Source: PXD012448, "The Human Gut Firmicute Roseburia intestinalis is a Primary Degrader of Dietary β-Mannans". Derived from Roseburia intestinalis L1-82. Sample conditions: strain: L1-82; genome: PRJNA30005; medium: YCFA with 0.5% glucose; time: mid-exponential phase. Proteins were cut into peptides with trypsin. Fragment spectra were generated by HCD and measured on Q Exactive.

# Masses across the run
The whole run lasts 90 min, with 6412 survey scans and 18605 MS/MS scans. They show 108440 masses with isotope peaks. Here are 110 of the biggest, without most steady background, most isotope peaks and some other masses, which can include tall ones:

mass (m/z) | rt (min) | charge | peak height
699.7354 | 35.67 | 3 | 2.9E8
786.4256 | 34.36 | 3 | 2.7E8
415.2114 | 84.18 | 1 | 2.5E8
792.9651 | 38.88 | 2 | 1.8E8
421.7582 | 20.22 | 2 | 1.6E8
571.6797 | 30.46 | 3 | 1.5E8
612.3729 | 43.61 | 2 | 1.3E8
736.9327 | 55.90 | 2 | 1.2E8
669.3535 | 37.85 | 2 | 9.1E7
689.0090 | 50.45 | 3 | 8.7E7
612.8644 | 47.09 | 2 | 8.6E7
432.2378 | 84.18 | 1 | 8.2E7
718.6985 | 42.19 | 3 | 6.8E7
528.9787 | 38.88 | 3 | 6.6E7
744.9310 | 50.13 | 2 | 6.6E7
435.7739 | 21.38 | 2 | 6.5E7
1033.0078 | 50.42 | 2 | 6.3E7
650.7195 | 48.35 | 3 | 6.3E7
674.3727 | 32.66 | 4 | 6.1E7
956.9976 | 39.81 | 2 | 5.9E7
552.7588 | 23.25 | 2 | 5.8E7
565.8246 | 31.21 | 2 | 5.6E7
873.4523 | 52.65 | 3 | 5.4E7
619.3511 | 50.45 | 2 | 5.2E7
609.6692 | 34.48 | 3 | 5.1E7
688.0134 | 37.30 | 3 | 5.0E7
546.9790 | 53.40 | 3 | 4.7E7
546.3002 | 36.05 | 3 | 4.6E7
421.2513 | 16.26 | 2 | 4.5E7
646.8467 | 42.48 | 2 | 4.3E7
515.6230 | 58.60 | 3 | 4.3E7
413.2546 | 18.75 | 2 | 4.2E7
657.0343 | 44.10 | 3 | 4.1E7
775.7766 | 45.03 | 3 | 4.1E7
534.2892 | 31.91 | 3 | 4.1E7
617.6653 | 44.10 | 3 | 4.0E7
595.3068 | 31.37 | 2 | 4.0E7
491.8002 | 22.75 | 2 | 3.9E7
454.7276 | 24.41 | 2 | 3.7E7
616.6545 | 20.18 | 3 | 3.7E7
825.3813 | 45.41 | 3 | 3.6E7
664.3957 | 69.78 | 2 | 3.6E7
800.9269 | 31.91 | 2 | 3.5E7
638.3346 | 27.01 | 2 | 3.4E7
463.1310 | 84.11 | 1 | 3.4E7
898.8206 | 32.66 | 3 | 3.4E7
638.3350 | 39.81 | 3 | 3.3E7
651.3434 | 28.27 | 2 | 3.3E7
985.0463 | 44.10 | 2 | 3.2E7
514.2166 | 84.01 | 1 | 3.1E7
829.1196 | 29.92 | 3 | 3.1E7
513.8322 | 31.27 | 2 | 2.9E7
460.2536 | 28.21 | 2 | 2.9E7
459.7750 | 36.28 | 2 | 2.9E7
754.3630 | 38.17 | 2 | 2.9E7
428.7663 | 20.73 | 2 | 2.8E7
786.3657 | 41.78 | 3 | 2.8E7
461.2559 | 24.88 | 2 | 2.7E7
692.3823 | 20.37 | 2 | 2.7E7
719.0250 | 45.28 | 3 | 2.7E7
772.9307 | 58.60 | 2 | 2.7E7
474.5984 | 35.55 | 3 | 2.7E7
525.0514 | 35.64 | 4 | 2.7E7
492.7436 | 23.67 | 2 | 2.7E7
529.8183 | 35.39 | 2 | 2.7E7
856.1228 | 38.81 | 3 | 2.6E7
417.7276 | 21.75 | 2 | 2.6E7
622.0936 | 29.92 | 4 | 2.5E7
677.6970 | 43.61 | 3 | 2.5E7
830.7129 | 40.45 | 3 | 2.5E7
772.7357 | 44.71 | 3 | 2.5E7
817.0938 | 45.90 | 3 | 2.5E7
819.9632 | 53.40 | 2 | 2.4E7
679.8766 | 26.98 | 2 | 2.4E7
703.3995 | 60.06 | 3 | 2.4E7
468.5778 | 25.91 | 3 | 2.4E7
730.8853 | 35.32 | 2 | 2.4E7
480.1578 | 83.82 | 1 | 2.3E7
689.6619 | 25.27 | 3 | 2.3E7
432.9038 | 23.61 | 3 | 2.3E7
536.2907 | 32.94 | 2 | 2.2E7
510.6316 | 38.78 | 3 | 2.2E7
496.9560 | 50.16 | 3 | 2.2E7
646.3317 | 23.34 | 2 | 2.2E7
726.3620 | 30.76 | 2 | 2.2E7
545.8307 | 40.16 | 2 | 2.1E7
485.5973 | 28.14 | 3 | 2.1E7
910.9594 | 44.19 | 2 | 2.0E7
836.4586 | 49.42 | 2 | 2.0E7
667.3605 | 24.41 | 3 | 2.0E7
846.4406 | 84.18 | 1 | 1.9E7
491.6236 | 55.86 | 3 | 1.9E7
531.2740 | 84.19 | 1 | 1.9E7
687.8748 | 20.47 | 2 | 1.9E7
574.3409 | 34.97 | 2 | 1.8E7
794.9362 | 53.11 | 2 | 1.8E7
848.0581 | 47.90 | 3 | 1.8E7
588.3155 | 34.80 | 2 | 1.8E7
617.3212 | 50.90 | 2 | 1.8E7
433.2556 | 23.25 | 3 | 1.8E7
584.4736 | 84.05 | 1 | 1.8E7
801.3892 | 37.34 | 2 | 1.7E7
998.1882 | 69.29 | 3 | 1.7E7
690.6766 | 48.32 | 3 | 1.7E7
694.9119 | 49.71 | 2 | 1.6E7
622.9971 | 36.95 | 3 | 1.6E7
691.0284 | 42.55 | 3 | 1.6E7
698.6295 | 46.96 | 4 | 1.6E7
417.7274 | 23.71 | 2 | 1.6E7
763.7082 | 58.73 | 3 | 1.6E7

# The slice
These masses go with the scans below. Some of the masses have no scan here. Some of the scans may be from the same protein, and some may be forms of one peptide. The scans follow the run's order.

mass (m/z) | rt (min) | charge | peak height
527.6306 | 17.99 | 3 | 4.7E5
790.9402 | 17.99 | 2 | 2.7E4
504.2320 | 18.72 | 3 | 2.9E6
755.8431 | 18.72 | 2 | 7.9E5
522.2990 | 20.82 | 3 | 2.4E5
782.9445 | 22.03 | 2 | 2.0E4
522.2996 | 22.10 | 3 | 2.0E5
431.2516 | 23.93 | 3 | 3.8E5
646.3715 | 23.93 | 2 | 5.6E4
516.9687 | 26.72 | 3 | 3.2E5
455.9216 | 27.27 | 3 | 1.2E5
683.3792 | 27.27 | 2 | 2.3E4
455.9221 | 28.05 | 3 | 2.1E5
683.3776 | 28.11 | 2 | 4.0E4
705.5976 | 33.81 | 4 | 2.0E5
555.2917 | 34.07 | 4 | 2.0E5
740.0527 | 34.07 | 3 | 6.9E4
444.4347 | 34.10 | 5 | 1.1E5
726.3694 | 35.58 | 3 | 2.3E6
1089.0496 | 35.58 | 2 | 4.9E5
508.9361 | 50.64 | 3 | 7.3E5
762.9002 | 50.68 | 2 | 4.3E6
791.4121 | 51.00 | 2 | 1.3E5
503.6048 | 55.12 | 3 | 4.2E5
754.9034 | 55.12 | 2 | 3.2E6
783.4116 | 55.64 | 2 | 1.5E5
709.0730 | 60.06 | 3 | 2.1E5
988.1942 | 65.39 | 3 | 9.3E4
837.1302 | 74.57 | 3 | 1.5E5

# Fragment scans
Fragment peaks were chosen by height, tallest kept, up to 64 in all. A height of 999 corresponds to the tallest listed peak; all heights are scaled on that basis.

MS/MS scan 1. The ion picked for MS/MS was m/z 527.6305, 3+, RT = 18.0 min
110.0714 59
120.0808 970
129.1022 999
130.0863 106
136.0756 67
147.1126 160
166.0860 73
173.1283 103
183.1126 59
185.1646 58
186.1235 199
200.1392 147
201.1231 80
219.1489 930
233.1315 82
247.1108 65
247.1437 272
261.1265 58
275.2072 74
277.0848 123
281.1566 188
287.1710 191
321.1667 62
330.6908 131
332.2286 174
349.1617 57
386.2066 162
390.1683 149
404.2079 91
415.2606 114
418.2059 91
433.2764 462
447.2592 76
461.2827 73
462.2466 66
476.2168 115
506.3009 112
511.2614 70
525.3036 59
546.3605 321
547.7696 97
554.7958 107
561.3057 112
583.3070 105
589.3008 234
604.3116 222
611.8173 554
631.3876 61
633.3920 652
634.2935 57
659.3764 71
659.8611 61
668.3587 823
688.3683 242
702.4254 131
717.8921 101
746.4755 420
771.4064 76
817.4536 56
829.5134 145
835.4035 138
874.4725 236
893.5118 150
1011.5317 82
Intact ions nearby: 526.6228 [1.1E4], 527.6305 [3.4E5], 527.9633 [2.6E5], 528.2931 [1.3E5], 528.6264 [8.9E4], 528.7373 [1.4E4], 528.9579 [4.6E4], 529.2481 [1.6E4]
Plausible peptides:
- AKM[Oxidation]EIVM[Oxidation]LSITGKK | 99%
Explained peaks: 129.1022 -> y(1)-H2O, 130.0863 -> y(1)-NH3, 147.1126 -> y(1), 183.1126 -> b(2)-NH3, 200.1392 -> b(2), 275.2072 -> y(2), 287.1710 -> int TGK, 332.2286 -> y(3), 390.1683 -> int M[Oxidation]EI, 415.2606 -> y(8)-CH4SO++, 418.2059 -> b(7)++, 433.2764 -> y(4), 447.2592 -> y(8)++, 476.2168 -> b(4), 525.3036 -> b(5)-CH4SO, 546.3605 -> y(5), 561.3057 -> a(5), 589.3008 -> b(5), 633.3920 -> y(6), 688.3683 -> b(6), 717.8921 -> b(13)++, 746.4755 -> y(7), 771.4064 -> b(7)-CH4SO, 829.5134 -> y(8)-CH4SO, 835.4035 -> b(7), 893.5118 -> y(8)

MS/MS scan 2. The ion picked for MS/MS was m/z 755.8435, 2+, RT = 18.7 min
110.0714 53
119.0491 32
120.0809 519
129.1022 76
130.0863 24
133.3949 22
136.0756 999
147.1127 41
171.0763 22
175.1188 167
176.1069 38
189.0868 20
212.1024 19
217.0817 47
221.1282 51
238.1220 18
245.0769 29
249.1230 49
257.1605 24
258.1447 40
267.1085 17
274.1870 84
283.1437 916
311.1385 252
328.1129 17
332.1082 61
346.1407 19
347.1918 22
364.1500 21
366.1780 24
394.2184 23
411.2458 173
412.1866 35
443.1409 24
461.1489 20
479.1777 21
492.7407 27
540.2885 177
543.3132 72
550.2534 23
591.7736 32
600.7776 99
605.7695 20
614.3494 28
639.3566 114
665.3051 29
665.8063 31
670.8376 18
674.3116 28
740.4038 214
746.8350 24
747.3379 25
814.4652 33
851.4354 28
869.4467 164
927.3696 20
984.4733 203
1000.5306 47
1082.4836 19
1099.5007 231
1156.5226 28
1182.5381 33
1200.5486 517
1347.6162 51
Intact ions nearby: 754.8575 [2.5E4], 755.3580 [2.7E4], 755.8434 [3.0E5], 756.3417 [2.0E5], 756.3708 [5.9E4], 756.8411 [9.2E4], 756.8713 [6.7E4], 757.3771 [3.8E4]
Plausible peptides:
- YFTDDETVEHVR | 99%
Explained peaks: 110.0714 -> H immonium, 120.0809 -> F immonium, 136.0756 -> Y immonium, 175.1188 -> y(1), 189.0868 -> int TD-CO, 217.0817 -> int TD, 221.1282 -> int FT-CO, 245.0769 -> int DE, 249.1230 -> int FT, 257.1605 -> y(2)-NH3, 267.1085 -> int EH, 274.1870 -> y(2), 283.1437 -> a(2), 311.1385 -> b(2), 332.1082 -> int TDD, 346.1407 -> int FTD-H2O, 364.1500 -> int FTD, 366.1780 -> int VEH, 394.2184 -> y(3)-NH3, 411.2458 -> y(3), 412.1866 -> b(3), 461.1489 -> int TDDE, 479.1777 -> int FTDD, 492.7407 -> y(8)++, 540.2885 -> y(4), 550.2534 -> y(9)++, 591.7736 -> y(10)-H2O++, 600.7776 -> y(10)++, 639.3566 -> y(5), 665.3051 -> y(11)-H2O++, 665.8063 -> y(11)-H2O++ isotope, 674.3116 -> y(11)++, 740.4038 -> y(6), 746.8350 -> prec-H2O++, 747.3379 -> prec-H2O++ isotope, 851.4354 -> y(7)-H2O, 869.4467 -> y(7), 984.4733 -> y(8), 1082.4836 -> y(9)-NH3, 1099.5007 -> y(9), 1182.5381 -> y(10)-H2O, 1200.5486 -> y(10), 1347.6162 -> y(11)
Another precursor seems to contribute: NGPNEGESLAPVAEK (2+), giving 147.1127 -> y(1), 347.1918 -> y(3), 543.3132 -> y(5), 614.3494 -> y(6), 814.4652 -> y(8), 1000.5306 -> y(10)

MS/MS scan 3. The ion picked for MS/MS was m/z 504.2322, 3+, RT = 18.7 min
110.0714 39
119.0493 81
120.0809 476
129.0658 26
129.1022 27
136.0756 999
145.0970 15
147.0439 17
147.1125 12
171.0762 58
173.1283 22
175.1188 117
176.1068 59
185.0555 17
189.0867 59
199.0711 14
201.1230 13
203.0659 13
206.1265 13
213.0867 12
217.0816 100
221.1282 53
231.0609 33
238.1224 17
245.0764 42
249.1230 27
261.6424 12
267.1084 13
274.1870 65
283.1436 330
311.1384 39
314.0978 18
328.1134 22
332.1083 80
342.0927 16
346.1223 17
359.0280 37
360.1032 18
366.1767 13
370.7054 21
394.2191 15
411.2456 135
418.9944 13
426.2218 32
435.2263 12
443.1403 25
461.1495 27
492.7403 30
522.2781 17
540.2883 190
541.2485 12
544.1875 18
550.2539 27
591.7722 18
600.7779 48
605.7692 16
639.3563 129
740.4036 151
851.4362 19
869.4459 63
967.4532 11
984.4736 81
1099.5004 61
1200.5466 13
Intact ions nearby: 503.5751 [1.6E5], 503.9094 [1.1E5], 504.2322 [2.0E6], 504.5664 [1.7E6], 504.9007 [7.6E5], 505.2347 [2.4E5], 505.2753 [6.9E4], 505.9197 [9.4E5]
Same neutral mass as scan 2, in a different charge state and at about the same time. Recurring here: scan 2's y(6), y(7), y(8), y(8)++, y(9), y(9)++, y(10) and y(10)++.
Plausible peptides:
- YFTDDETVEHVR | 99%
Explained peaks: 110.0714 -> H immonium, 120.0809 -> F immonium, 136.0756 -> Y immonium, 173.1283 -> int TV-CO, 175.1188 -> y(1), 189.0867 -> int TD-CO, 199.0711 -> int TD-H2O, 201.1230 -> int TV, 203.0659 -> int DD-CO, 206.1265 -> y(3)++, 217.0816 -> int TD, 221.1282 -> int FT-CO, 231.0609 -> int DD, 245.0764 -> int DE, 249.1230 -> int FT, 261.6424 -> y(4)-H2O++, 267.1084 -> int EH, 274.1870 -> y(2), 283.1436 -> a(2), 311.1384 -> b(2), 314.0978 -> int TDD-H2O, 328.1134 -> int DET-H2O, 332.1083 -> int TDD, 342.0927 -> int DDE-H2O, 346.1223 -> int DET, 360.1032 -> int DDE, 366.1767 -> int VEH, 370.7054 -> y(6)++, 394.2191 -> y(3)-NH3, 411.2456 -> y(3), 426.2218 -> y(7)-H2O++, 435.2263 -> y(7)++, 461.1495 -> int TDDE, 492.7403 -> y(8)++, 522.2781 -> y(4)-H2O, 540.2883 -> y(4), 541.2485 -> y(9)-H2O++, 550.2539 -> y(9)++, 591.7722 -> y(10)-H2O++, 600.7779 -> y(10)++, 639.3563 -> y(5), 740.4036 -> y(6), 851.4362 -> y(7)-H2O, 869.4459 -> y(7), 967.4532 -> y(8)-NH3, 984.4736 -> y(8), 1099.5004 -> y(9), 1200.5466 -> y(10)

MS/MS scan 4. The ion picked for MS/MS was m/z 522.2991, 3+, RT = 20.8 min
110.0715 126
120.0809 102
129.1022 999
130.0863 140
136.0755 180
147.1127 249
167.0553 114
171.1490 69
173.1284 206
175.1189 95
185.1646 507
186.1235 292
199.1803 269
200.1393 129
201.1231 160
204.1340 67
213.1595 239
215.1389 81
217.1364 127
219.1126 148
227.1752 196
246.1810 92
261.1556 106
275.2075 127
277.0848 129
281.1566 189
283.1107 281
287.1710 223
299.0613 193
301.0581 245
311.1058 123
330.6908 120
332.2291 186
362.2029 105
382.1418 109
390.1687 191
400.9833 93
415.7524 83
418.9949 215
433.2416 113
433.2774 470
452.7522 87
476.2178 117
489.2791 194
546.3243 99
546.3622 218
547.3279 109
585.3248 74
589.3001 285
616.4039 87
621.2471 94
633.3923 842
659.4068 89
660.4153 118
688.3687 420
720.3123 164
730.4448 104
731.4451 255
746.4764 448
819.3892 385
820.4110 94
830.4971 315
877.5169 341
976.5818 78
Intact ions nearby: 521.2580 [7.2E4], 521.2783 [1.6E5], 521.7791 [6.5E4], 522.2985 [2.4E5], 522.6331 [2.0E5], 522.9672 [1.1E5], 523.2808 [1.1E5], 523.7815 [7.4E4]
Relative to scan 1, this peptide measures about 15.99 Da lighter. Recurring here: scan 1's b(6), y(1), y(2), y(3), y(4), y(5), y(6) and y(7). Moved by the same mass: that scan's y(8) to 877.5169.
Plausible peptides:
- AKM[Oxidation]EIVMLSITGKK | 99%
Explained peaks: 129.1022 -> y(1)-H2O, 130.0863 -> y(1)-NH3, 147.1127 -> y(1), 200.1393 -> b(2), 275.2075 -> y(2), 287.1710 -> int TGK, 332.2291 -> y(3), 390.1687 -> int M[Oxidation]EI, 433.2774 -> y(4), 476.2178 -> b(4), 546.3622 -> y(5), 589.3001 -> b(5), 633.3923 -> y(6), 688.3687 -> b(6), 746.4764 -> y(7), 877.5169 -> y(8), 976.5818 -> y(9)

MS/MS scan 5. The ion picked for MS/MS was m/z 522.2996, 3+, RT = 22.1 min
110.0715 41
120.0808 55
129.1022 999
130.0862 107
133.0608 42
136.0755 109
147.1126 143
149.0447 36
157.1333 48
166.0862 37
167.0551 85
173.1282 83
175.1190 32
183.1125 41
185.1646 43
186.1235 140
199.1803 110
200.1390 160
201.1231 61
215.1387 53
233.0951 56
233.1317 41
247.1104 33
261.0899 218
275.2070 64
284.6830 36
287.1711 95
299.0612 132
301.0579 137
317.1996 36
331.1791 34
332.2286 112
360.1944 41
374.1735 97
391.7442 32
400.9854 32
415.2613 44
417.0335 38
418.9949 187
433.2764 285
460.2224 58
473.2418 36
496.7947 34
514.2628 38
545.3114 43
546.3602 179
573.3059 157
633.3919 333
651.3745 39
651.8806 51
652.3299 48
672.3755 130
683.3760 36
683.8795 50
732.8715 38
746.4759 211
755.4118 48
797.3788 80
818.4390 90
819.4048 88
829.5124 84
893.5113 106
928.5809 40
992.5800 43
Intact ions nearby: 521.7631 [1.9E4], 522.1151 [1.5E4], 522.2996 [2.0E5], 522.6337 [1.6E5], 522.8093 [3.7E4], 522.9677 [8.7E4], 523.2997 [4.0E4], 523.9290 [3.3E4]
Same precursor as scan 4. A modification may sit on another residue here, which would move the fragments between the two sites. Shared peaks include scan 4's b(2), y(1), y(2), y(3), y(4), y(5), y(6) and y(7).
Plausible peptides:
- AKMEIVM[Oxidation]LSITGKK | 99%
Explained peaks: 129.1022 -> y(1)-H2O, 130.0862 -> y(1)-NH3, 147.1126 -> y(1), 183.1125 -> b(2)-NH3, 200.1390 -> b(2), 275.2070 -> y(2), 287.1711 -> int TGK, 317.1996 -> y(6)++, 331.1791 -> b(3), 332.2286 -> y(3), 360.1944 -> int IVM[Oxidation], 374.1735 -> int MEI, 415.2613 -> y(4)-H2O, 433.2764 -> y(4), 460.2224 -> b(4), 473.2418 -> int MEIV, 496.7947 -> y(9)++, 545.3114 -> a(5), 546.3602 -> y(5), 573.3059 -> b(5), 633.3919 -> y(6), 651.3745 -> y(12)-CH4SO++, 651.8806 -> y(12)-CH4SO++ isotope, 672.3755 -> b(6), 683.3760 -> y(12)++, 683.8795 -> y(12)++ isotope, 746.4759 -> y(7), 755.4118 -> b(7)-CH4SO, 819.4048 -> b(7), 829.5124 -> y(8)-CH4SO, 893.5113 -> y(8), 928.5809 -> y(9)-CH4SO, 992.5800 -> y(9)

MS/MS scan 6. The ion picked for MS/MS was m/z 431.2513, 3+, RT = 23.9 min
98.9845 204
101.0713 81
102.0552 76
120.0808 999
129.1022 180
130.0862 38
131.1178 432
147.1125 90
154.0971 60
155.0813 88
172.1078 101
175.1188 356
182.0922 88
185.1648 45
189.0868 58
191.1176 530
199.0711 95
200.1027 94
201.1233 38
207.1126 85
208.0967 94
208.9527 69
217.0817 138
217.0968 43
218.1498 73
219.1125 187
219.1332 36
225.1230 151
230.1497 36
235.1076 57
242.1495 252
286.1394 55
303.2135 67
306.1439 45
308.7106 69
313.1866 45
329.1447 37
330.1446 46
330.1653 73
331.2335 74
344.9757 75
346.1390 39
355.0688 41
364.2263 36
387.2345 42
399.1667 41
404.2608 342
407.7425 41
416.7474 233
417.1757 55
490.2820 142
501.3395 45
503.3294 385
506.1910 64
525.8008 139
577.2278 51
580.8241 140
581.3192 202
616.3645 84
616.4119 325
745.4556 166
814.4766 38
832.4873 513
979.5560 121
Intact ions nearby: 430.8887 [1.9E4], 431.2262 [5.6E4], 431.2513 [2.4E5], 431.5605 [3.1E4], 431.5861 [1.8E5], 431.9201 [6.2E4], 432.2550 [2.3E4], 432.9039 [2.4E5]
Plausible peptides:
- IQAFSELVTKR | 99%
Explained peaks: 101.0713 -> Q immonium, 102.0552 -> E immonium, 120.0808 -> F immonium, 172.1078 -> int QA-CO, 175.1188 -> y(1), 189.0868 -> int SE-CO, 191.1176 -> int AF-CO, 199.0711 -> int SE-H2O, 200.1027 -> int QA, 201.1233 -> int VT, 207.1126 -> int FS-CO, 217.0817 -> int SE, 217.0968 -> int FS-H2O, 219.1125 -> int AF, 225.1230 -> b(2)-NH3, 230.1497 -> int TK, 235.1076 -> int FS, 242.1495 -> b(2), 303.2135 -> y(2), 306.1439 -> int AFS, 308.7106 -> y(5)++, 313.1866 -> b(3), 330.1653 -> int SEL, 364.2263 -> y(6)-H2O++, 387.2345 -> y(3)-NH3, 404.2608 -> y(3), 407.7425 -> y(7)-H2O++, 416.7474 -> y(7)++, 490.2820 -> y(8)++, 503.3294 -> y(4), 525.8008 -> y(9)++, 580.8241 -> y(10)-H2O++, 581.3192 -> y(10)-NH3++, 616.4119 -> y(5), 745.4556 -> y(6), 814.4766 -> y(7)-H2O, 832.4873 -> y(7), 979.5560 -> y(8)
Another precursor seems to contribute: M[Oxidation]TQEAVDGILAK (3+), giving 147.1125 -> y(1), 218.1498 -> y(2), 331.2335 -> y(3), 501.3395 -> y(5), 506.1910 -> b(4), 577.2278 -> b(5), 616.3645 -> y(6)

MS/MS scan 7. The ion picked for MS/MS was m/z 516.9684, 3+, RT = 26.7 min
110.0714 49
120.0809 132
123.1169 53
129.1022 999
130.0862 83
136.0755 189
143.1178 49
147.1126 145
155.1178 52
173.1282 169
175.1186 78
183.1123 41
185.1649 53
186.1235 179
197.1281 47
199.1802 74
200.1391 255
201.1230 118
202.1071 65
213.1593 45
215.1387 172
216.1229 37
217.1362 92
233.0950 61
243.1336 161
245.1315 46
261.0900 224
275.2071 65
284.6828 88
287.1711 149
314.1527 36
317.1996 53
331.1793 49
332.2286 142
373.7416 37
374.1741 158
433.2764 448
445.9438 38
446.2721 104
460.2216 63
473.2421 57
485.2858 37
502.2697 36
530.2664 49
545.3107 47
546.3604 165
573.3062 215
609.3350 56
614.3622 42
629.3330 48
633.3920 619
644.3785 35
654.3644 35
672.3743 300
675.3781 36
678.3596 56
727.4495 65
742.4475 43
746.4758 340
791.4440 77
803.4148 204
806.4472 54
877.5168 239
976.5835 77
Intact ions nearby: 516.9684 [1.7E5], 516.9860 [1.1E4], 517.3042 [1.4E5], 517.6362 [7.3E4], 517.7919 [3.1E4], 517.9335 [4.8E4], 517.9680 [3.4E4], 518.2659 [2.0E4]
Relative to scan 4, this peptide measures about 15.99 Da lighter. The peaks in common include scan 4's y(2), y(3), y(4), y(5), y(6), y(7), y(8) and y(9). Shifted by that mass: that scan's b(4) to 460.2216, b(5) to 573.3062, b(6) to 672.3743.
Plausible peptides:
- AKMEIVMLSITGKK | 99%
Explained peaks: 129.1022 -> y(1)-H2O, 130.0862 -> y(1)-NH3, 147.1126 -> y(1), 173.1282 -> int LS-CO, 183.1123 -> b(2)-NH3, 185.1649 -> int IV-CO, 186.1235 -> int GK, 197.1281 -> int IT-H2O, 200.1391 -> b(2), 201.1230 -> int LS, 213.1593 -> int IV, 215.1387 -> int IT, 217.1362 -> int ML-CO, 233.0950 -> int ME-CO, 243.1336 -> int EI, 245.1315 -> int ML, 261.0900 -> int ME, 275.2071 -> y(2), 287.1711 -> int TGK, 314.1527 -> b(3)-NH3, 317.1996 -> y(6)++, 331.1793 -> b(3), 332.2286 -> y(3), 373.7416 -> y(7)++, 374.1741 -> int MEI, 433.2764 -> y(4), 460.2216 -> b(4), 473.2421 -> int MEIV, 502.2697 -> b(9)++, 545.3107 -> a(5), 546.3604 -> y(5), 573.3062 -> b(5), 609.3350 -> b(11)++, 629.3330 -> b(12)-NH3++, 633.3920 -> y(6), 644.3785 -> a(6), 654.3644 -> b(6)-H2O, 672.3743 -> b(6), 675.3781 -> y(12)++, 746.4758 -> y(7), 803.4148 -> b(7), 877.5168 -> y(8), 976.5835 -> y(9)

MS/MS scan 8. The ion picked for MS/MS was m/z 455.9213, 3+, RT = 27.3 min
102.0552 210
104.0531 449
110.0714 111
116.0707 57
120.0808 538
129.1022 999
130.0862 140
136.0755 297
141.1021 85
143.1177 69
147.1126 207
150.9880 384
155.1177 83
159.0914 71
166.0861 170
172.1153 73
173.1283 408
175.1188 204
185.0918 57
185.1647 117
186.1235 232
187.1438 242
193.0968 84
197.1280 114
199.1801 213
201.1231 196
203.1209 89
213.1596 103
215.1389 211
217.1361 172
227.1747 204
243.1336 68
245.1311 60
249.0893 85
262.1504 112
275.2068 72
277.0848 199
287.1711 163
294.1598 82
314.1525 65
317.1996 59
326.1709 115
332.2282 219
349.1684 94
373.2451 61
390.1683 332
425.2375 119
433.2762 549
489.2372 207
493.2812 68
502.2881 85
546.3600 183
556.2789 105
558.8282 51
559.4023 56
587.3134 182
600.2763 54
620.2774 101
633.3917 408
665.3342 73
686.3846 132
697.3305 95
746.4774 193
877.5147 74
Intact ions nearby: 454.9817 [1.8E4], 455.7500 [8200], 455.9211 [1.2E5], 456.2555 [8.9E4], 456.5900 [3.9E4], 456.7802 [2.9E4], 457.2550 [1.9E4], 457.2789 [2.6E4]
Compared with scan 4, the neutral mass is about 199.13 Da lighter. Shared peaks include that scan's y(1), y(2), y(3), y(4), y(5), y(6), y(7) and y(8). Moved by the same mass: that scan's b(4) to 277.0848 (b(2) here), b(5) to 390.1683 (b(3) here), b(6) to 489.2372 (b(4) here).
Plausible peptides:
- M[Oxidation]EIVMLSITGKK | 99%
Explained peaks: 102.0552 -> E immonium, 104.0531 -> M immonium, 129.1022 -> y(1)-H2O, 130.0862 -> y(1)-NH3, 147.1126 -> y(1), 249.0893 -> a(2), 275.2068 -> y(2), 277.0848 -> b(2), 287.1711 -> int TGK, 317.1996 -> y(6)++, 326.1709 -> b(3)-CH4SO, 332.2282 -> y(3), 390.1683 -> b(3), 425.2375 -> b(4)-CH4SO, 433.2762 -> y(4), 489.2372 -> b(4), 546.3600 -> y(5), 556.2789 -> b(5)-CH4SO, 620.2774 -> b(5), 633.3917 -> y(6), 746.4774 -> y(7), 877.5147 -> y(8)

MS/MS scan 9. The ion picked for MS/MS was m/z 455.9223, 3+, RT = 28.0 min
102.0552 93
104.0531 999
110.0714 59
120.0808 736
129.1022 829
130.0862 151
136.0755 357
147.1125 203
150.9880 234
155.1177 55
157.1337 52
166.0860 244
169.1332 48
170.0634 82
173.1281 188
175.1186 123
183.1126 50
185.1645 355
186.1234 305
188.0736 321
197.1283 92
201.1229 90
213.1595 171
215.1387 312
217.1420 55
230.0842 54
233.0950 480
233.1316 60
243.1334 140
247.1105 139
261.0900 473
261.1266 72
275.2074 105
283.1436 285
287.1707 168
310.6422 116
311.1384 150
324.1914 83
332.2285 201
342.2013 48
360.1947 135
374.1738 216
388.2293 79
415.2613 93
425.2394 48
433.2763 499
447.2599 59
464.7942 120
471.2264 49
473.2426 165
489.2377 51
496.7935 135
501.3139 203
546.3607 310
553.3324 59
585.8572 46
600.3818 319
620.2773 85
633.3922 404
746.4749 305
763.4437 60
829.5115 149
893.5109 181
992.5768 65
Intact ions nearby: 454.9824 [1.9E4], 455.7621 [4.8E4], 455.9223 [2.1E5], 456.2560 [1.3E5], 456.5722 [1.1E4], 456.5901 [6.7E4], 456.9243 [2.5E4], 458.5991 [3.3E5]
Same precursor as scan 8. A modification may sit on another residue here, which would move the fragments between the two sites. The peaks in common include that scan's b(5), y(1), y(2), y(3), y(4), y(5), y(6) and y(7).
Plausible peptides:
- MEIVM[Oxidation]LSITGKK | 99%
Explained peaks: 102.0552 -> E immonium, 104.0531 -> M immonium, 129.1022 -> y(1)-H2O, 130.0862 -> y(1)-NH3, 147.1125 -> y(1), 173.1281 -> int LS-CO, 183.1126 -> int LS-H2O, 185.1645 -> int IV-CO, 186.1234 -> int GK, 197.1283 -> int IT-H2O, 201.1229 -> int LS, 213.1595 -> int IV, 215.1387 -> int IT, 217.1420 -> y(4)++, 233.0950 -> a(2), 233.1316 -> int M[Oxidation]L-CO, 243.1334 -> int EI, 247.1105 -> int VM[Oxidation], 261.0900 -> b(2), 261.1266 -> int M[Oxidation]L, 275.2074 -> y(2), 287.1707 -> int TGK, 324.1914 -> int EIV-H2O, 332.2285 -> y(3), 342.2013 -> int EIV, 360.1947 -> int IVM[Oxidation], 374.1738 -> b(3), 415.2613 -> y(4)-H2O, 433.2763 -> y(4), 447.2599 -> y(8)++, 464.7942 -> y(9)-CH4SO++, 473.2426 -> b(4), 489.2377 -> int EIVM[Oxidation], 496.7935 -> y(9)++, 546.3607 -> y(5), 553.3324 -> y(10)++, 620.2773 -> b(5), 633.3922 -> y(6), 746.4749 -> y(7), 829.5115 -> y(8)-CH4SO, 893.5109 -> y(8), 992.5768 -> y(9)

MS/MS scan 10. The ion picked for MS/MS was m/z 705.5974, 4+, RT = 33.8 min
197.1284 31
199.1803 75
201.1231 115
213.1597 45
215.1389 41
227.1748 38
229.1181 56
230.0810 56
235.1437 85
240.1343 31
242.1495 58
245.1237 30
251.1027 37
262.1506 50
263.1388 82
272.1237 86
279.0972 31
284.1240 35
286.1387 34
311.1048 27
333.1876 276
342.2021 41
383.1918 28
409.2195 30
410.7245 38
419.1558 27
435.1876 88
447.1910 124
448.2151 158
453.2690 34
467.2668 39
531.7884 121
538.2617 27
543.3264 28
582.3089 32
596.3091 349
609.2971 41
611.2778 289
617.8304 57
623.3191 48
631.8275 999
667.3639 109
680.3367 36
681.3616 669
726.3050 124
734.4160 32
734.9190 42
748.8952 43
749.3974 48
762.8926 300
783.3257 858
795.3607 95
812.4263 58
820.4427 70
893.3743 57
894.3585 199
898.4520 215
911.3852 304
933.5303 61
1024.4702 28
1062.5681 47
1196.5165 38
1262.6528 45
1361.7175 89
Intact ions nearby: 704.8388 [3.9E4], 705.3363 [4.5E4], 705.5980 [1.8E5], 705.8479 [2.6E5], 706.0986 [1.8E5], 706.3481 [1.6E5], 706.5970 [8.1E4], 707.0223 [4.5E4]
Plausible peptides:
- LLADRNHLEEAVYVGDIQGDYDASR | 99%
Explained peaks: 199.1803 -> a(2), 201.1231 -> int DI-CO, 227.1748 -> b(2), 229.1181 -> int DI, 235.1437 -> int VY-CO, 242.1495 -> int IQ, 245.1237 -> y(2)-NH3, 251.1027 -> int DY-CO, 262.1506 -> y(2), 263.1388 -> int VY, 272.1237 -> int VGD, 279.0972 -> int DY, 286.1387 -> int GDI, 333.1876 -> y(3), 410.7245 -> b(7)++, 435.1876 -> int YVGD, 447.1910 -> y(8)-H2O++, 448.2151 -> y(4), 467.2668 -> b(8)++, 531.7884 -> b(9)++, 596.3091 -> b(10)++, 611.2778 -> y(5), 623.3191 -> b(11)-NH3++, 631.8275 -> b(11)++, 681.3616 -> b(12)++, 726.3050 -> y(6), 762.8926 -> b(13)++, 783.3257 -> y(7), 812.4263 -> b(14)++, 820.4427 -> b(7), 893.3743 -> y(8)-H2O, 894.3585 -> y(8)-NH3, 898.4520 -> b(16)++, 911.3852 -> y(8), 933.5303 -> b(8), 1024.4702 -> y(9), 1062.5681 -> b(9), 1196.5165 -> y(11), 1262.6528 -> b(11), 1361.7175 -> b(12)

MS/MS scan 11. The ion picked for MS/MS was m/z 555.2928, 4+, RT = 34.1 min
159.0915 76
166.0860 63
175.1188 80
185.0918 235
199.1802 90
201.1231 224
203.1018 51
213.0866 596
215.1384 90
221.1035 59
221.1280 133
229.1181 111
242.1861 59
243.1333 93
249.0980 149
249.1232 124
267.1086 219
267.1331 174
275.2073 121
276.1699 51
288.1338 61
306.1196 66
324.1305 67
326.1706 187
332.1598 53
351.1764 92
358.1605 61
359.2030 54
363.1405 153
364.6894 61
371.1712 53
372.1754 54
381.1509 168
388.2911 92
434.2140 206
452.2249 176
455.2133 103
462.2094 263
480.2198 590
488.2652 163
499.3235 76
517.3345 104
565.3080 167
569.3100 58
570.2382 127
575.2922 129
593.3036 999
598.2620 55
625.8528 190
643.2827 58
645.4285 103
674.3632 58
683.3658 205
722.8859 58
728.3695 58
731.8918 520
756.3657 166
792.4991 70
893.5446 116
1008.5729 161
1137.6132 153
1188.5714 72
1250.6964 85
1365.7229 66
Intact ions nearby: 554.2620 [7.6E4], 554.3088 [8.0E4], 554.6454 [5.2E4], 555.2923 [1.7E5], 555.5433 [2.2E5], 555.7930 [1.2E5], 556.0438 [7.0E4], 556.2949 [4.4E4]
Plausible peptides:
- EHGGVLYPDLEDTFKELKK | 99%
Explained peaks: 185.0918 -> int PD-CO, 201.1231 -> int DL-CO, 213.0866 -> int PD, 215.1384 -> int LE-CO, 221.1280 -> int TF-CO, 229.1181 -> int DL, 242.1861 -> int LK, 243.1333 -> int LE, 249.0980 -> b(2)-H2O, 249.1232 -> int TF, 267.1086 -> b(2), 275.2073 -> y(2), 276.1699 -> int FK, 306.1196 -> b(3)-H2O, 324.1305 -> b(3), 326.1706 -> int PDL, 351.1764 -> int HGGV, 358.1605 -> int DLE, 363.1405 -> b(4)-H2O, 381.1509 -> b(4), 388.2911 -> y(3), 452.2249 -> a(5), 455.2133 -> int PDLE, 462.2094 -> b(5)-H2O, 480.2198 -> b(5), 488.2652 -> y(12)+++, 499.3235 -> y(4)-H2O, 517.3345 -> y(4), 565.3080 -> a(6), 569.3100 -> y(9)++, 570.2382 -> int PDLED, 575.2922 -> b(6)-H2O, 593.3036 -> b(6), 625.8528 -> y(10)++, 645.4285 -> y(5), 674.3632 -> y(11)-H2O++, 683.3658 -> y(11)++, 722.8859 -> y(12)-H2O++, 728.3695 -> a(7), 731.8918 -> y(12)++, 756.3657 -> b(7), 792.4991 -> y(6), 893.5446 -> y(7), 1008.5729 -> y(8), 1137.6132 -> y(9), 1250.6964 -> y(10), 1365.7229 -> y(11)

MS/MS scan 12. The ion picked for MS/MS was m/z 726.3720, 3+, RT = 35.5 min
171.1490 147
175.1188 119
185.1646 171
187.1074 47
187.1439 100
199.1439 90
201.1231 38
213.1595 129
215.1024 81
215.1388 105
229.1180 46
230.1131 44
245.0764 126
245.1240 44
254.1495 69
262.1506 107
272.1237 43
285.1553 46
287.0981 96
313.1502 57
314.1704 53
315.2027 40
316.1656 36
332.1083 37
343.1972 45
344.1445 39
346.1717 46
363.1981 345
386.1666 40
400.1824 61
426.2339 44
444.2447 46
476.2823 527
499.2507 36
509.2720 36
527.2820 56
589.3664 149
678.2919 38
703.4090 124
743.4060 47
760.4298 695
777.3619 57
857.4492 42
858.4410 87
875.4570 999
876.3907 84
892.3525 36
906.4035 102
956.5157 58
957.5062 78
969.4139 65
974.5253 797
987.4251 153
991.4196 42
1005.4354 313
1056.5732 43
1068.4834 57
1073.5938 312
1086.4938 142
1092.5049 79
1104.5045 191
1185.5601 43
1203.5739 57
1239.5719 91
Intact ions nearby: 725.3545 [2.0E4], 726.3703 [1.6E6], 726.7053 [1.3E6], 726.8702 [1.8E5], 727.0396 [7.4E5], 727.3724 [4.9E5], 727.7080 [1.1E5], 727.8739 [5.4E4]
Plausible peptides:
- LTGATTSEDEVVVDGNIITSR | 99%
Explained peaks: 171.1490 -> int VV-CO, 175.1188 -> y(1), 187.1074 -> int VD-CO, 187.1439 -> a(2), 199.1439 -> int VV, 201.1231 -> int EV-CO, 215.1024 -> int VD, 215.1388 -> b(2), 229.1180 -> int EV, 230.1131 -> int TGA, 245.0764 -> int ED, 245.1240 -> y(2)-NH3, 254.1495 -> b(3)-H2O, 262.1506 -> y(2), 272.1237 -> int VDG, 285.1553 -> int GNI, 287.0981 -> int DGN, 314.1704 -> int VVD, 315.2027 -> a(4), 332.1083 -> int SED, 343.1972 -> b(4), 344.1445 -> int DEV, 346.1717 -> y(3)-NH3, 363.1981 -> y(3), 386.1666 -> int VDGN, 400.1824 -> int DGNI, 426.2339 -> b(5)-H2O, 444.2447 -> b(5), 476.2823 -> y(4), 527.2820 -> b(6)-H2O, 589.3664 -> y(5), 703.4090 -> y(6), 743.4060 -> y(7)-NH3, 760.4298 -> y(7), 857.4492 -> y(8)-H2O, 875.4570 -> y(8), 876.3907 -> b(9), 956.5157 -> y(9)-H2O, 957.5062 -> y(9)-NH3, 974.5253 -> y(9), 987.4251 -> b(10)-H2O, 1005.4354 -> b(10), 1056.5732 -> y(10)-NH3, 1073.5938 -> y(10), 1086.4938 -> b(11)-H2O, 1104.5045 -> b(11), 1185.5601 -> b(12)-H2O, 1203.5739 -> b(12)

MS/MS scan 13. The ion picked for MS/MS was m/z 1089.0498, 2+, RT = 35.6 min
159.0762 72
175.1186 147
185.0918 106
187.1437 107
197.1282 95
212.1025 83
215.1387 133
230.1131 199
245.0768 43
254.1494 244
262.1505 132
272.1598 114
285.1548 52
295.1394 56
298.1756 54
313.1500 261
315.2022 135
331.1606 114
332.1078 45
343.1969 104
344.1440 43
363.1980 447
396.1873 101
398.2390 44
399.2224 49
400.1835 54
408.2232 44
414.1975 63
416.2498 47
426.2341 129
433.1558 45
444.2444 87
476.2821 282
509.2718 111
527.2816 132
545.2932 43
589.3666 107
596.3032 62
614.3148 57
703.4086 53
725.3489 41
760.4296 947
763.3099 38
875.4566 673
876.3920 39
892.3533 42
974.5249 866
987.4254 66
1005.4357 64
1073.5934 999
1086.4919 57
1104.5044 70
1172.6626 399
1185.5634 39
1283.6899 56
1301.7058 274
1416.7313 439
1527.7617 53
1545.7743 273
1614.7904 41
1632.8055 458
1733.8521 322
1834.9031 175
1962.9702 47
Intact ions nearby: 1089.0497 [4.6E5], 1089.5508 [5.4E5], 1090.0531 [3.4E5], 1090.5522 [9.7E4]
The same neutral mass as scan 12, at another charge and at about the same time. Recurring here: scan 12's y(3), y(4), y(5), y(6), y(7), y(8), y(9) and y(10).
Plausible peptides:
- LTGATTSEDEVVVDGNIITSR | 99%
Explained peaks: 159.0762 -> int TG, 175.1186 -> y(1), 187.1437 -> a(2), 197.1282 -> b(2)-H2O, 212.1025 -> int TGA-H2O, 215.1387 -> b(2), 230.1131 -> int TGA, 245.0768 -> int ED, 254.1494 -> b(3)-H2O, 262.1505 -> y(2), 272.1598 -> b(3), 285.1548 -> int GNI, 315.2022 -> a(4), 331.1606 -> int TGAT, 332.1078 -> int SED, 343.1969 -> b(4), 344.1440 -> int DEV, 363.1980 -> y(3), 398.2390 -> int GNII, 400.1835 -> int DGNI, 416.2498 -> a(5), 426.2341 -> b(5)-H2O, 433.1558 -> int TSED, 444.2444 -> b(5), 476.2821 -> y(4), 527.2816 -> b(6)-H2O, 545.2932 -> b(6), 589.3666 -> y(5), 614.3148 -> b(7)-H2O, 703.4086 -> y(6), 760.4296 -> y(7), 875.4566 -> y(8), 876.3920 -> b(9), 974.5249 -> y(9), 987.4254 -> b(10)-H2O, 1005.4357 -> b(10), 1073.5934 -> y(10), 1086.4919 -> b(11)-H2O, 1104.5044 -> b(11), 1172.6626 -> y(11), 1185.5634 -> b(12)-H2O, 1283.6899 -> y(12)-H2O, 1301.7058 -> y(12), 1416.7313 -> y(13), 1527.7617 -> y(14)-H2O, 1545.7743 -> y(14), 1614.7904 -> y(15)-H2O, 1632.8055 -> y(15), 1733.8521 -> y(16), 1834.9031 -> y(17), 1962.9702 -> y(19)

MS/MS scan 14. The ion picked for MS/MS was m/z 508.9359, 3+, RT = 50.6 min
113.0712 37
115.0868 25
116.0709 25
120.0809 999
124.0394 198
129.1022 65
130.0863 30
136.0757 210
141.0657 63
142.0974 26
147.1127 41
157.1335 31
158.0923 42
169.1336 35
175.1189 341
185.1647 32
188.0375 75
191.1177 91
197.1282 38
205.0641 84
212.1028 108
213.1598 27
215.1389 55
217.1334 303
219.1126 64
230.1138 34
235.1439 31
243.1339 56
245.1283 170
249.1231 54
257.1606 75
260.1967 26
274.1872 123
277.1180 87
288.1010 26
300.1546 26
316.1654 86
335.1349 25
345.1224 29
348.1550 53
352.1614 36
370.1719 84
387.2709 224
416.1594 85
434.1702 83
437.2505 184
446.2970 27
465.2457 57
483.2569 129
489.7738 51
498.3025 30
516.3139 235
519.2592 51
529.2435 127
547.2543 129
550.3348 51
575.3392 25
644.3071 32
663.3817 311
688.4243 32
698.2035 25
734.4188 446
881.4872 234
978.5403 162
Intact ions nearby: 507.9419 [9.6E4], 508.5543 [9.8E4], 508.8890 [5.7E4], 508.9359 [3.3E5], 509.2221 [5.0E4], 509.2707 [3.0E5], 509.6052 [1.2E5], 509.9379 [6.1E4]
Plausible peptides:
- GM[Oxidation]GTAIPFAFEIVR | 99%
Explained peaks: 120.0809 -> F immonium, 141.0657 -> b(2)-CH4SO, 158.0923 -> y(1)-NH3, 175.1189 -> y(1), 185.1647 -> int IV-CO, 191.1177 -> int FA-CO, 205.0641 -> b(2), 212.1028 -> int GTA-H2O, 213.1598 -> int IV, 215.1389 -> int EI-CO, 217.1334 -> int PF-CO, 219.1126 -> int FA, 230.1138 -> int GTA, 243.1339 -> int EI, 245.1283 -> int PF, 249.1231 -> int FE-CO, 257.1606 -> y(2)-NH3, 274.1872 -> y(2), 277.1180 -> int FE, 316.1654 -> int PFA, 345.1224 -> b(4)-H2O, 348.1550 -> int AFE, 370.1719 -> b(5)-CH4SO, 387.2709 -> y(3), 416.1594 -> b(5)-H2O, 434.1702 -> b(5), 483.2569 -> b(6)-CH4SO, 489.7738 -> y(8)++, 498.3025 -> y(4)-H2O, 516.3139 -> y(4), 519.2592 -> a(6), 529.2435 -> b(6)-H2O, 547.2543 -> b(6), 644.3071 -> b(7), 663.3817 -> y(5), 734.4188 -> y(6), 881.4872 -> y(7), 978.5403 -> y(8)

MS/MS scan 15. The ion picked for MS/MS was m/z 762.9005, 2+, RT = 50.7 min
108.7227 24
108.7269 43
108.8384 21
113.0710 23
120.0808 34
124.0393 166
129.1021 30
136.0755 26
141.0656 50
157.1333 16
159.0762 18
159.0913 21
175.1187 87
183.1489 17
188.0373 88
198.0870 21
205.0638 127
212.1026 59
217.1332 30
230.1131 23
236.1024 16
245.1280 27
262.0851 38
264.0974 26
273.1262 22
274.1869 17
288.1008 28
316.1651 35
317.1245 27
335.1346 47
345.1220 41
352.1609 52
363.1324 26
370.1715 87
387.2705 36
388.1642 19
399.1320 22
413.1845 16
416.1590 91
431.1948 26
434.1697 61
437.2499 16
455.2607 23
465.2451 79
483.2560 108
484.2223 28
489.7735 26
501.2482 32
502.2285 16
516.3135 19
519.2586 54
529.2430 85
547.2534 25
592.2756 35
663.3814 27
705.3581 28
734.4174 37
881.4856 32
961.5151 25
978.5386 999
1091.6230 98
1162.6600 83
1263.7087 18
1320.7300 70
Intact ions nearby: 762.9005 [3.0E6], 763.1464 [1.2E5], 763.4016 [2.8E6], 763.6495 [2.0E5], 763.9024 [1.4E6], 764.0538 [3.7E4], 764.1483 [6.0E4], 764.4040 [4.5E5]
Same neutral mass as scan 14, at another charge and at about the same time. Recurring here: that scan's y(2), y(3), y(4), y(5), y(6), y(7), y(8) and y(8)++.
Plausible peptides:
- GM[Oxidation]GTAIPFAFEIVR | 99%
Explained peaks: 120.0808 -> F immonium, 141.0656 -> b(2)-CH4SO, 159.0762 -> int GT, 175.1187 -> y(1), 198.0870 -> b(3)-CH4SO, 205.0638 -> b(2), 212.1026 -> int GTA-H2O, 217.1332 -> int PF-CO, 230.1131 -> int GTA, 245.1280 -> int PF, 262.0851 -> b(3), 274.1869 -> y(2), 316.1651 -> int PFA, 345.1220 -> b(4)-H2O, 363.1324 -> b(4), 370.1715 -> b(5)-CH4SO, 387.2705 -> y(3), 416.1590 -> b(5)-H2O, 434.1697 -> b(5), 483.2560 -> b(6)-CH4SO, 489.7735 -> y(8)++, 516.3135 -> y(4), 519.2586 -> a(6), 529.2430 -> b(6)-H2O, 547.2534 -> b(6), 592.2756 -> int PFAFE, 663.3814 -> y(5), 705.3581 -> int PFAFEI, 734.4174 -> y(6), 881.4856 -> y(7), 961.5151 -> y(8)-NH3, 978.5386 -> y(8), 1091.6230 -> y(9), 1162.6600 -> y(10), 1263.7087 -> y(11), 1320.7300 -> y(12)

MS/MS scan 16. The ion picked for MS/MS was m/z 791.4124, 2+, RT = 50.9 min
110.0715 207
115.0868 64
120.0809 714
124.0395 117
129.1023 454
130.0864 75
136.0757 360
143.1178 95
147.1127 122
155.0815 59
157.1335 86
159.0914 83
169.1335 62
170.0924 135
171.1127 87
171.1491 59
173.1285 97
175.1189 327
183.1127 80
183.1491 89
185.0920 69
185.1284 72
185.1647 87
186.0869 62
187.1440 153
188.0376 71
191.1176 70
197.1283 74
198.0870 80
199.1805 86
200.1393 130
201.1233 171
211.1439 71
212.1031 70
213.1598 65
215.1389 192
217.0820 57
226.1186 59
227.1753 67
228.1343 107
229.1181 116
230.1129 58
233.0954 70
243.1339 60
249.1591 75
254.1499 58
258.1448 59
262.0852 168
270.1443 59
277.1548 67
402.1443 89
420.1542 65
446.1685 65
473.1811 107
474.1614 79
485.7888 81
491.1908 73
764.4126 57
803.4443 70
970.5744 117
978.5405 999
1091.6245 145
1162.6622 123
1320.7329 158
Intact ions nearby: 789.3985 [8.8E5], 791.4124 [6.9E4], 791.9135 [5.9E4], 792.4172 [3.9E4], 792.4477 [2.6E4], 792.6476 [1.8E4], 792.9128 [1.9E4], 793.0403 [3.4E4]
Plausible peptides:
- [Carbamidomethyl]-GM[Oxidation]GTAIPFAFEIVR | 30%
- something unlisted | 70%
Explained peaks: 120.0809 -> F immonium, 175.1189 -> y(1), 198.0870 -> b(2)-CH4SO, 212.1031 -> int GTA-H2O, 230.1129 -> int GTA, 262.0852 -> b(2), 402.1443 -> b(4)-H2O, 420.1542 -> b(4), 473.1811 -> b(5)-H2O, 491.1908 -> b(5), 978.5405 -> y(8), 1091.6245 -> y(9), 1162.6622 -> y(10), 1320.7329 -> y(12)

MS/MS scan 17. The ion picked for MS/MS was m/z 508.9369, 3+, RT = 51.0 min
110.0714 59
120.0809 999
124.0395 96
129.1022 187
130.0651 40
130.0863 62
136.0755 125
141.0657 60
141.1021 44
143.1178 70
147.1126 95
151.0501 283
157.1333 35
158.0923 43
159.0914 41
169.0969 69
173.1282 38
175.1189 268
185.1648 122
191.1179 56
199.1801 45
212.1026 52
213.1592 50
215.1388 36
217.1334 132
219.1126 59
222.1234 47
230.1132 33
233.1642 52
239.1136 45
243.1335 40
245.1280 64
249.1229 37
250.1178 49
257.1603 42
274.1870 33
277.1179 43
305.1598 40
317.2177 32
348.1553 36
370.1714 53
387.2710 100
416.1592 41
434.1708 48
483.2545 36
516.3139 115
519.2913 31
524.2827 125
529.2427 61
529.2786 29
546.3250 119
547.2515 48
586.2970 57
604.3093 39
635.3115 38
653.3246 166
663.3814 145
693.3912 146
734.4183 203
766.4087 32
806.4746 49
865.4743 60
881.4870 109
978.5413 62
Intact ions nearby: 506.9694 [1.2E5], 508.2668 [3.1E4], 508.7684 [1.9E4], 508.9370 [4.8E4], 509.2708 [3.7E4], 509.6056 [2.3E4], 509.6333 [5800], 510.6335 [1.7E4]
The same neutral mass as scan 15, at another charge and at about the same time. Shared peaks include scan 15's y(1), y(2), y(3), y(4), y(5), y(6), y(7) and y(8).
Plausible peptides:
- GM[Oxidation]GTAIPFAFEIVR | 99%
Explained peaks: 120.0809 -> F immonium, 141.0657 -> b(2)-CH4SO, 158.0923 -> y(1)-NH3, 175.1189 -> y(1), 185.1648 -> int IV-CO, 191.1179 -> int FA-CO, 212.1026 -> int GTA-H2O, 213.1592 -> int IV, 215.1388 -> int EI-CO, 217.1334 -> int PF-CO, 219.1126 -> int FA, 230.1132 -> int GTA, 243.1335 -> int EI, 245.1280 -> int PF, 249.1229 -> int FE-CO, 257.1603 -> y(2)-NH3, 274.1870 -> y(2), 277.1179 -> int FE, 348.1553 -> int AFE, 370.1714 -> b(5)-CH4SO, 387.2710 -> y(3), 416.1592 -> b(5)-H2O, 434.1708 -> b(5), 483.2545 -> b(6)-CH4SO, 516.3139 -> y(4), 529.2427 -> b(6)-H2O, 547.2515 -> b(6), 663.3814 -> y(5), 734.4183 -> y(6), 881.4870 -> y(7), 978.5413 -> y(8)

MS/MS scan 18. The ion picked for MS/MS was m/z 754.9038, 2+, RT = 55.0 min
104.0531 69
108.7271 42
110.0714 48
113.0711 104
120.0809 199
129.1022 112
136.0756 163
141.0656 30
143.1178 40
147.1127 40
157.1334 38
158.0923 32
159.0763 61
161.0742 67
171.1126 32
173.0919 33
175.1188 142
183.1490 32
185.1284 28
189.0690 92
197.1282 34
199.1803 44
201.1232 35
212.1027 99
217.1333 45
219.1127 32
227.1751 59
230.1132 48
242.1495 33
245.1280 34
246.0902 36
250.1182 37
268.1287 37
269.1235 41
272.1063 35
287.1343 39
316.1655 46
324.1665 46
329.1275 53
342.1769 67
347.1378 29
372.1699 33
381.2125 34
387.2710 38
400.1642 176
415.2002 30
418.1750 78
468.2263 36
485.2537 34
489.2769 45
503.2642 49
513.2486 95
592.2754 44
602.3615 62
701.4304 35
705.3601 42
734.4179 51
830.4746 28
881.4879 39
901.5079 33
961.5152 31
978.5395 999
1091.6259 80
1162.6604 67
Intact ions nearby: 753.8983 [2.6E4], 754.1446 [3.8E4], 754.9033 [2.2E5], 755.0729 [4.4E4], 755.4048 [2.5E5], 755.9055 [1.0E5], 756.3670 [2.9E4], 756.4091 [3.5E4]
Relative to scan 14, this peptide measures about 15.99 Da lighter. Recurring here: scan 14's y(1), y(3), y(6), y(7) and y(8). Moved by the same mass: scan 14's b(2) to 189.0690, b(5) to 418.1750.
Plausible peptides:
- GMGTAIPFAFEIVR | 99%
Explained peaks: 104.0531 -> M immonium, 120.0809 -> F immonium, 141.0656 -> int GT-H2O, 157.1334 -> int AI-CO, 158.0923 -> y(1)-NH3, 159.0763 -> int GT, 161.0742 -> a(2), 173.0919 -> int TA, 175.1188 -> y(1), 185.1284 -> int AI, 189.0690 -> b(2), 212.1027 -> int GTA-H2O, 217.1333 -> int PF-CO, 219.1127 -> int FA, 230.1132 -> int GTA, 245.1280 -> int PF, 246.0902 -> b(3), 316.1655 -> int PFA, 329.1275 -> b(4)-H2O, 347.1378 -> b(4), 387.2710 -> y(3), 400.1642 -> b(5)-H2O, 418.1750 -> b(5), 513.2486 -> b(6)-H2O, 592.2754 -> int PFAFE, 705.3601 -> int PFAFEI, 734.4179 -> y(6), 881.4879 -> y(7), 961.5152 -> y(8)-NH3, 978.5395 -> y(8), 1091.6259 -> y(9), 1162.6604 -> y(10)

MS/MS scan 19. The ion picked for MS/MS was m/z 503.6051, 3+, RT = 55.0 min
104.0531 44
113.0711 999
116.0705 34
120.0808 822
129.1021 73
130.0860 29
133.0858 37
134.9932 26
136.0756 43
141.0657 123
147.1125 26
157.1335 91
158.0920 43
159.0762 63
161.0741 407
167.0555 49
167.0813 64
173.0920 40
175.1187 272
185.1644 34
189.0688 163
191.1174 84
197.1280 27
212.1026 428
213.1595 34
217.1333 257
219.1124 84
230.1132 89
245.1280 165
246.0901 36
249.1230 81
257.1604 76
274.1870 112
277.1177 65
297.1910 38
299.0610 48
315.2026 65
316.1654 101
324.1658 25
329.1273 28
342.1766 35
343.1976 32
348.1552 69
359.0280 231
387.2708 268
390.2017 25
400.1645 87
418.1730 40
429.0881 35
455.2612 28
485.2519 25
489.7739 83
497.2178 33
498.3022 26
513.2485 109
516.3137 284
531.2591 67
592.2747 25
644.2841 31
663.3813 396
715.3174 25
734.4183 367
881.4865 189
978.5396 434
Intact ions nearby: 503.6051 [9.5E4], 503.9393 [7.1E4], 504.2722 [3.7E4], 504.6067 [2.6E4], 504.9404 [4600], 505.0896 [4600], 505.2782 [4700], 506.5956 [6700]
Same neutral mass as scan 18, at another charge and at about the same time. The peaks in common include that scan's b(2), b(3), b(5), y(1), y(3), y(6), y(7) and y(8).
Plausible peptides:
- GMGTAIPFAFEIVR | 99%
Explained peaks: 104.0531 -> M immonium, 120.0808 -> F immonium, 141.0657 -> int GT-H2O, 158.0920 -> y(1)-NH3, 159.0762 -> int GT, 161.0741 -> a(2), 173.0920 -> int TA, 175.1187 -> y(1), 185.1644 -> int IV-CO, 189.0688 -> b(2), 191.1174 -> int FA-CO, 212.1026 -> int GTA-H2O, 213.1595 -> int IV, 217.1333 -> int PF-CO, 219.1124 -> int FA, 230.1132 -> int GTA, 245.1280 -> int PF, 246.0901 -> b(3), 249.1230 -> int FE-CO, 257.1604 -> y(2)-NH3, 274.1870 -> y(2), 277.1177 -> int FE, 316.1654 -> int PFA, 329.1273 -> b(4)-H2O, 343.1976 -> int GTAI, 348.1552 -> int AFE, 387.2708 -> y(3), 390.2017 -> int FEI, 400.1645 -> b(5)-H2O, 418.1730 -> b(5), 489.7739 -> y(8)++, 498.3022 -> y(4)-H2O, 513.2485 -> b(6)-H2O, 516.3137 -> y(4), 531.2591 -> b(6), 592.2747 -> int PFAFE, 663.3813 -> y(5), 734.4183 -> y(6), 881.4865 -> y(7), 978.5396 -> y(8)

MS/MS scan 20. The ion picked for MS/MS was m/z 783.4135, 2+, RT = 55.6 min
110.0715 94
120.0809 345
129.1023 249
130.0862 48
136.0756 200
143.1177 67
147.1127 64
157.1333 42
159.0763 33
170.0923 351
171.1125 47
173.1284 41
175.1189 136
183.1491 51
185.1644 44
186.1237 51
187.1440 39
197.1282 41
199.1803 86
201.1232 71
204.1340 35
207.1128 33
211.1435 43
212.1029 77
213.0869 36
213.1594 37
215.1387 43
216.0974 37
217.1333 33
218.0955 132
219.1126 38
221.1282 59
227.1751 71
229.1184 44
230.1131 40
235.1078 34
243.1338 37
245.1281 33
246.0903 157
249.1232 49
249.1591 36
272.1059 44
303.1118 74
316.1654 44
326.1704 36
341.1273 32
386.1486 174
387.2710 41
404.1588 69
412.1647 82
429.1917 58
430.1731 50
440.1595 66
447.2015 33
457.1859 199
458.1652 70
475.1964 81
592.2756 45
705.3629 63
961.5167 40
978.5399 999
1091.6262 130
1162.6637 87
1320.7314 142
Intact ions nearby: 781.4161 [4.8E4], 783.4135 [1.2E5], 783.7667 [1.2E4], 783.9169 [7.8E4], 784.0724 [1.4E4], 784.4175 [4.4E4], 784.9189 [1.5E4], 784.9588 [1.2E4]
Compared with scan 19, the neutral mass is about 57.02 Da heavier. Shared peaks include scan 19's y(1), y(3) and y(8). Moved by the same mass: that scan's b(2) to 246.0903, b(3) to 303.1118, b(5) to 475.1964.
Plausible peptides:
- [Carbamidomethyl]-GMGTAIPFAFEIVR | 60%
- GM[Carbamidomethyl]GTAIPFAFEIVR | 10%
- something unlisted | 30%
Positional isomers that this scan does not fully resolve.
Explained peaks for the leading candidate: 120.0809 -> F immonium, 159.0763 -> int GT, 175.1189 -> y(1), 183.1491 -> int IP-CO, 185.1644 -> int IV-CO, 211.1435 -> int IP, 212.1029 -> int GTA-H2O, 213.1594 -> int IV, 215.1387 -> int EI-CO, 217.1333 -> int PF-CO, 218.0955 -> a(2), 219.1126 -> int FA, 230.1131 -> int GTA, 243.1338 -> int EI, 245.1281 -> int PF, 246.0903 -> b(2), 303.1118 -> b(3), 316.1654 -> int PFA, 386.1486 -> b(4)-H2O, 387.2710 -> y(3), 404.1588 -> b(4), 447.2015 -> a(5), 457.1859 -> b(5)-H2O, 475.1964 -> b(5), 592.2756 -> int PFAFE, 705.3629 -> int PFAFEI, 961.5167 -> y(8)-NH3, 978.5399 -> y(8), 1091.6262 -> y(9), 1162.6637 -> y(10), 1320.7314 -> y(12)

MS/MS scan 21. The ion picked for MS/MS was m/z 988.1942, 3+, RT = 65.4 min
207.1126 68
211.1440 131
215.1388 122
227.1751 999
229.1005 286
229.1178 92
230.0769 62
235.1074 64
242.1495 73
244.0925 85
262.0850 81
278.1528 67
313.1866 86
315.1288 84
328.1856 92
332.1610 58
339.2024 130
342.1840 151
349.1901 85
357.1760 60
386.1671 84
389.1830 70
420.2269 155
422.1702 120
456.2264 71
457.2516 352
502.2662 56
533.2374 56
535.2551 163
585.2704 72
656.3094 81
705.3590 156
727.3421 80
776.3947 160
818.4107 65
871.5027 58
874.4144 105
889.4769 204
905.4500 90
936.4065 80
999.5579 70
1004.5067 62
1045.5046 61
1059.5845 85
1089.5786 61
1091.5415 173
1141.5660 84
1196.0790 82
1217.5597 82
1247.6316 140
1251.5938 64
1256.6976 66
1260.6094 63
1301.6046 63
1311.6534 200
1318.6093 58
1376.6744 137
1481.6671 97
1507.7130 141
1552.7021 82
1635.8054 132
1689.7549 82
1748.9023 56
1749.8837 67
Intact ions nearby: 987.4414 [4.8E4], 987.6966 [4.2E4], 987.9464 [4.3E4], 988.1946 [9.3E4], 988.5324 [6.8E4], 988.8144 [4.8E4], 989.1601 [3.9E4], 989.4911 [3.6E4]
Plausible peptides: no confident match

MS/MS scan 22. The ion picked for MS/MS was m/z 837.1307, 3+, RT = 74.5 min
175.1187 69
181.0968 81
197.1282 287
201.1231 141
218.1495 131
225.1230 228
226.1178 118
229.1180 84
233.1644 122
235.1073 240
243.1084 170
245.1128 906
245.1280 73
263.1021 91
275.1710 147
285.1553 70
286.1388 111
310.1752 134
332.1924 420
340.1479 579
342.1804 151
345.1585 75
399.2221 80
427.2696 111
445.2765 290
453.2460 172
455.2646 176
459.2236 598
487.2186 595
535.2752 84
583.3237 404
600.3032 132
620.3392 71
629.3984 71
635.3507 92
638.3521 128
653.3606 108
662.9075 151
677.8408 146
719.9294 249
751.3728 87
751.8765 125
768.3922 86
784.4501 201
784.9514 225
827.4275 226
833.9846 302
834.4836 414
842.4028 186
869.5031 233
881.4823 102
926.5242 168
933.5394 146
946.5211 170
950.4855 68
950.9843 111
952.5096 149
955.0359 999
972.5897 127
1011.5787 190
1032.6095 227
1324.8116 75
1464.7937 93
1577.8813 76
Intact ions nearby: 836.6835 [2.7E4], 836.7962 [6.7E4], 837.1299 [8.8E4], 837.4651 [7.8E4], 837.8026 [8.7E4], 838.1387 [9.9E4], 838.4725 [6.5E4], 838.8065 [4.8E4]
Plausible peptides: unassigned

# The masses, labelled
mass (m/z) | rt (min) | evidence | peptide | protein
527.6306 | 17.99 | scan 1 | AKM[Oxidation]EIVM[Oxidation]LSITGKK | inhA
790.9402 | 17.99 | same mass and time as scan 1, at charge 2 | AKM[Oxidation]EIVM[Oxidation]LSITGKK | inhA
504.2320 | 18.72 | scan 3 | YFTDDETVEHVR | inhA
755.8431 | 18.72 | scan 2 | YFTDDETVEHVR | inhA
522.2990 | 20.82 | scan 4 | AKM[Oxidation]EIVMLSITGKK | inhA
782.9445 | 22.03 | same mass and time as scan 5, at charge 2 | AKMEIVM[Oxidation]LSITGKK | inhA
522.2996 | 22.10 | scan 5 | AKMEIVM[Oxidation]LSITGKK | inhA
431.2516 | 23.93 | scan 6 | IQAFSELVTKR | HAD hydrolase, family IA, variant 1 (C7G901)
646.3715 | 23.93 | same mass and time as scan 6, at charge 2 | IQAFSELVTKR | HAD hydrolase, family IA, variant 1 (C7G901)
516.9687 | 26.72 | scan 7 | AKMEIVMLSITGKK | inhA
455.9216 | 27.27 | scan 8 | M[Oxidation]EIVMLSITGKK | inhA
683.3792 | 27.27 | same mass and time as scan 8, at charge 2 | M[Oxidation]EIVMLSITGKK | inhA
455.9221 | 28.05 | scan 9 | MEIVM[Oxidation]LSITGKK | inhA
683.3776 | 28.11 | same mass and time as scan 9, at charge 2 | MEIVM[Oxidation]LSITGKK | inhA
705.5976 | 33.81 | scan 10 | LLADRNHLEEAVYVGDIQGDYDASR | HAD hydrolase, family IA, variant 1 (C7G901)
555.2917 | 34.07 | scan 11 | EHGGVLYPDLEDTFKELKK | HAD hydrolase, family IA, variant 1 (C7G901)
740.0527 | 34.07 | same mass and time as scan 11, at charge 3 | EHGGVLYPDLEDTFKELKK | HAD hydrolase, family IA, variant 1 (C7G901)
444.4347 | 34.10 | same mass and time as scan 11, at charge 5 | EHGGVLYPDLEDTFKELKK | HAD hydrolase, family IA, variant 1 (C7G901)
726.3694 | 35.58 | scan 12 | LTGATTSEDEVVVDGNIITSR | inhA
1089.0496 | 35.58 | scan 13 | LTGATTSEDEVVVDGNIITSR | inhA
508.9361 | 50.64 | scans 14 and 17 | GM[Oxidation]GTAIPFAFEIVR | inhA
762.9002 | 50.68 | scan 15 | GM[Oxidation]GTAIPFAFEIVR | inhA
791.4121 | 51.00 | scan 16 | [Carbamidomethyl]-GM[Oxidation]GTAIPFAFEIVR (only a guess) | inhA, if the peptide is right
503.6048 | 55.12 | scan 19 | GMGTAIPFAFEIVR | inhA
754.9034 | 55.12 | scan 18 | GMGTAIPFAFEIVR | inhA
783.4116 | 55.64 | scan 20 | [Carbamidomethyl]-GMGTAIPFAFEIVR (uncertain) | inhA, if the peptide is right
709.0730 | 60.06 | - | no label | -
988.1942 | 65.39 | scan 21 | no label | -
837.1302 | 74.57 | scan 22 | no label | -

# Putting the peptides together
- Scans 1, 2, 3, 4, 5, 7, 8, 9, 12, 13, 14, 15, 17, 18 and 19: 5 peptides of DJ-1 family protein (inhA, C7G7B3). These scans cover residues 27-40 and 130-176 of its 186 residues. Scans 16 and 20 may belong here too.
- Scans 6, 10 and 11: 3 peptides of HAD hydrolase, family IA, variant 1 (gph_1, C7G901). These scans cover residues 85-103, 150-174 and 197-207 of its 217 residues.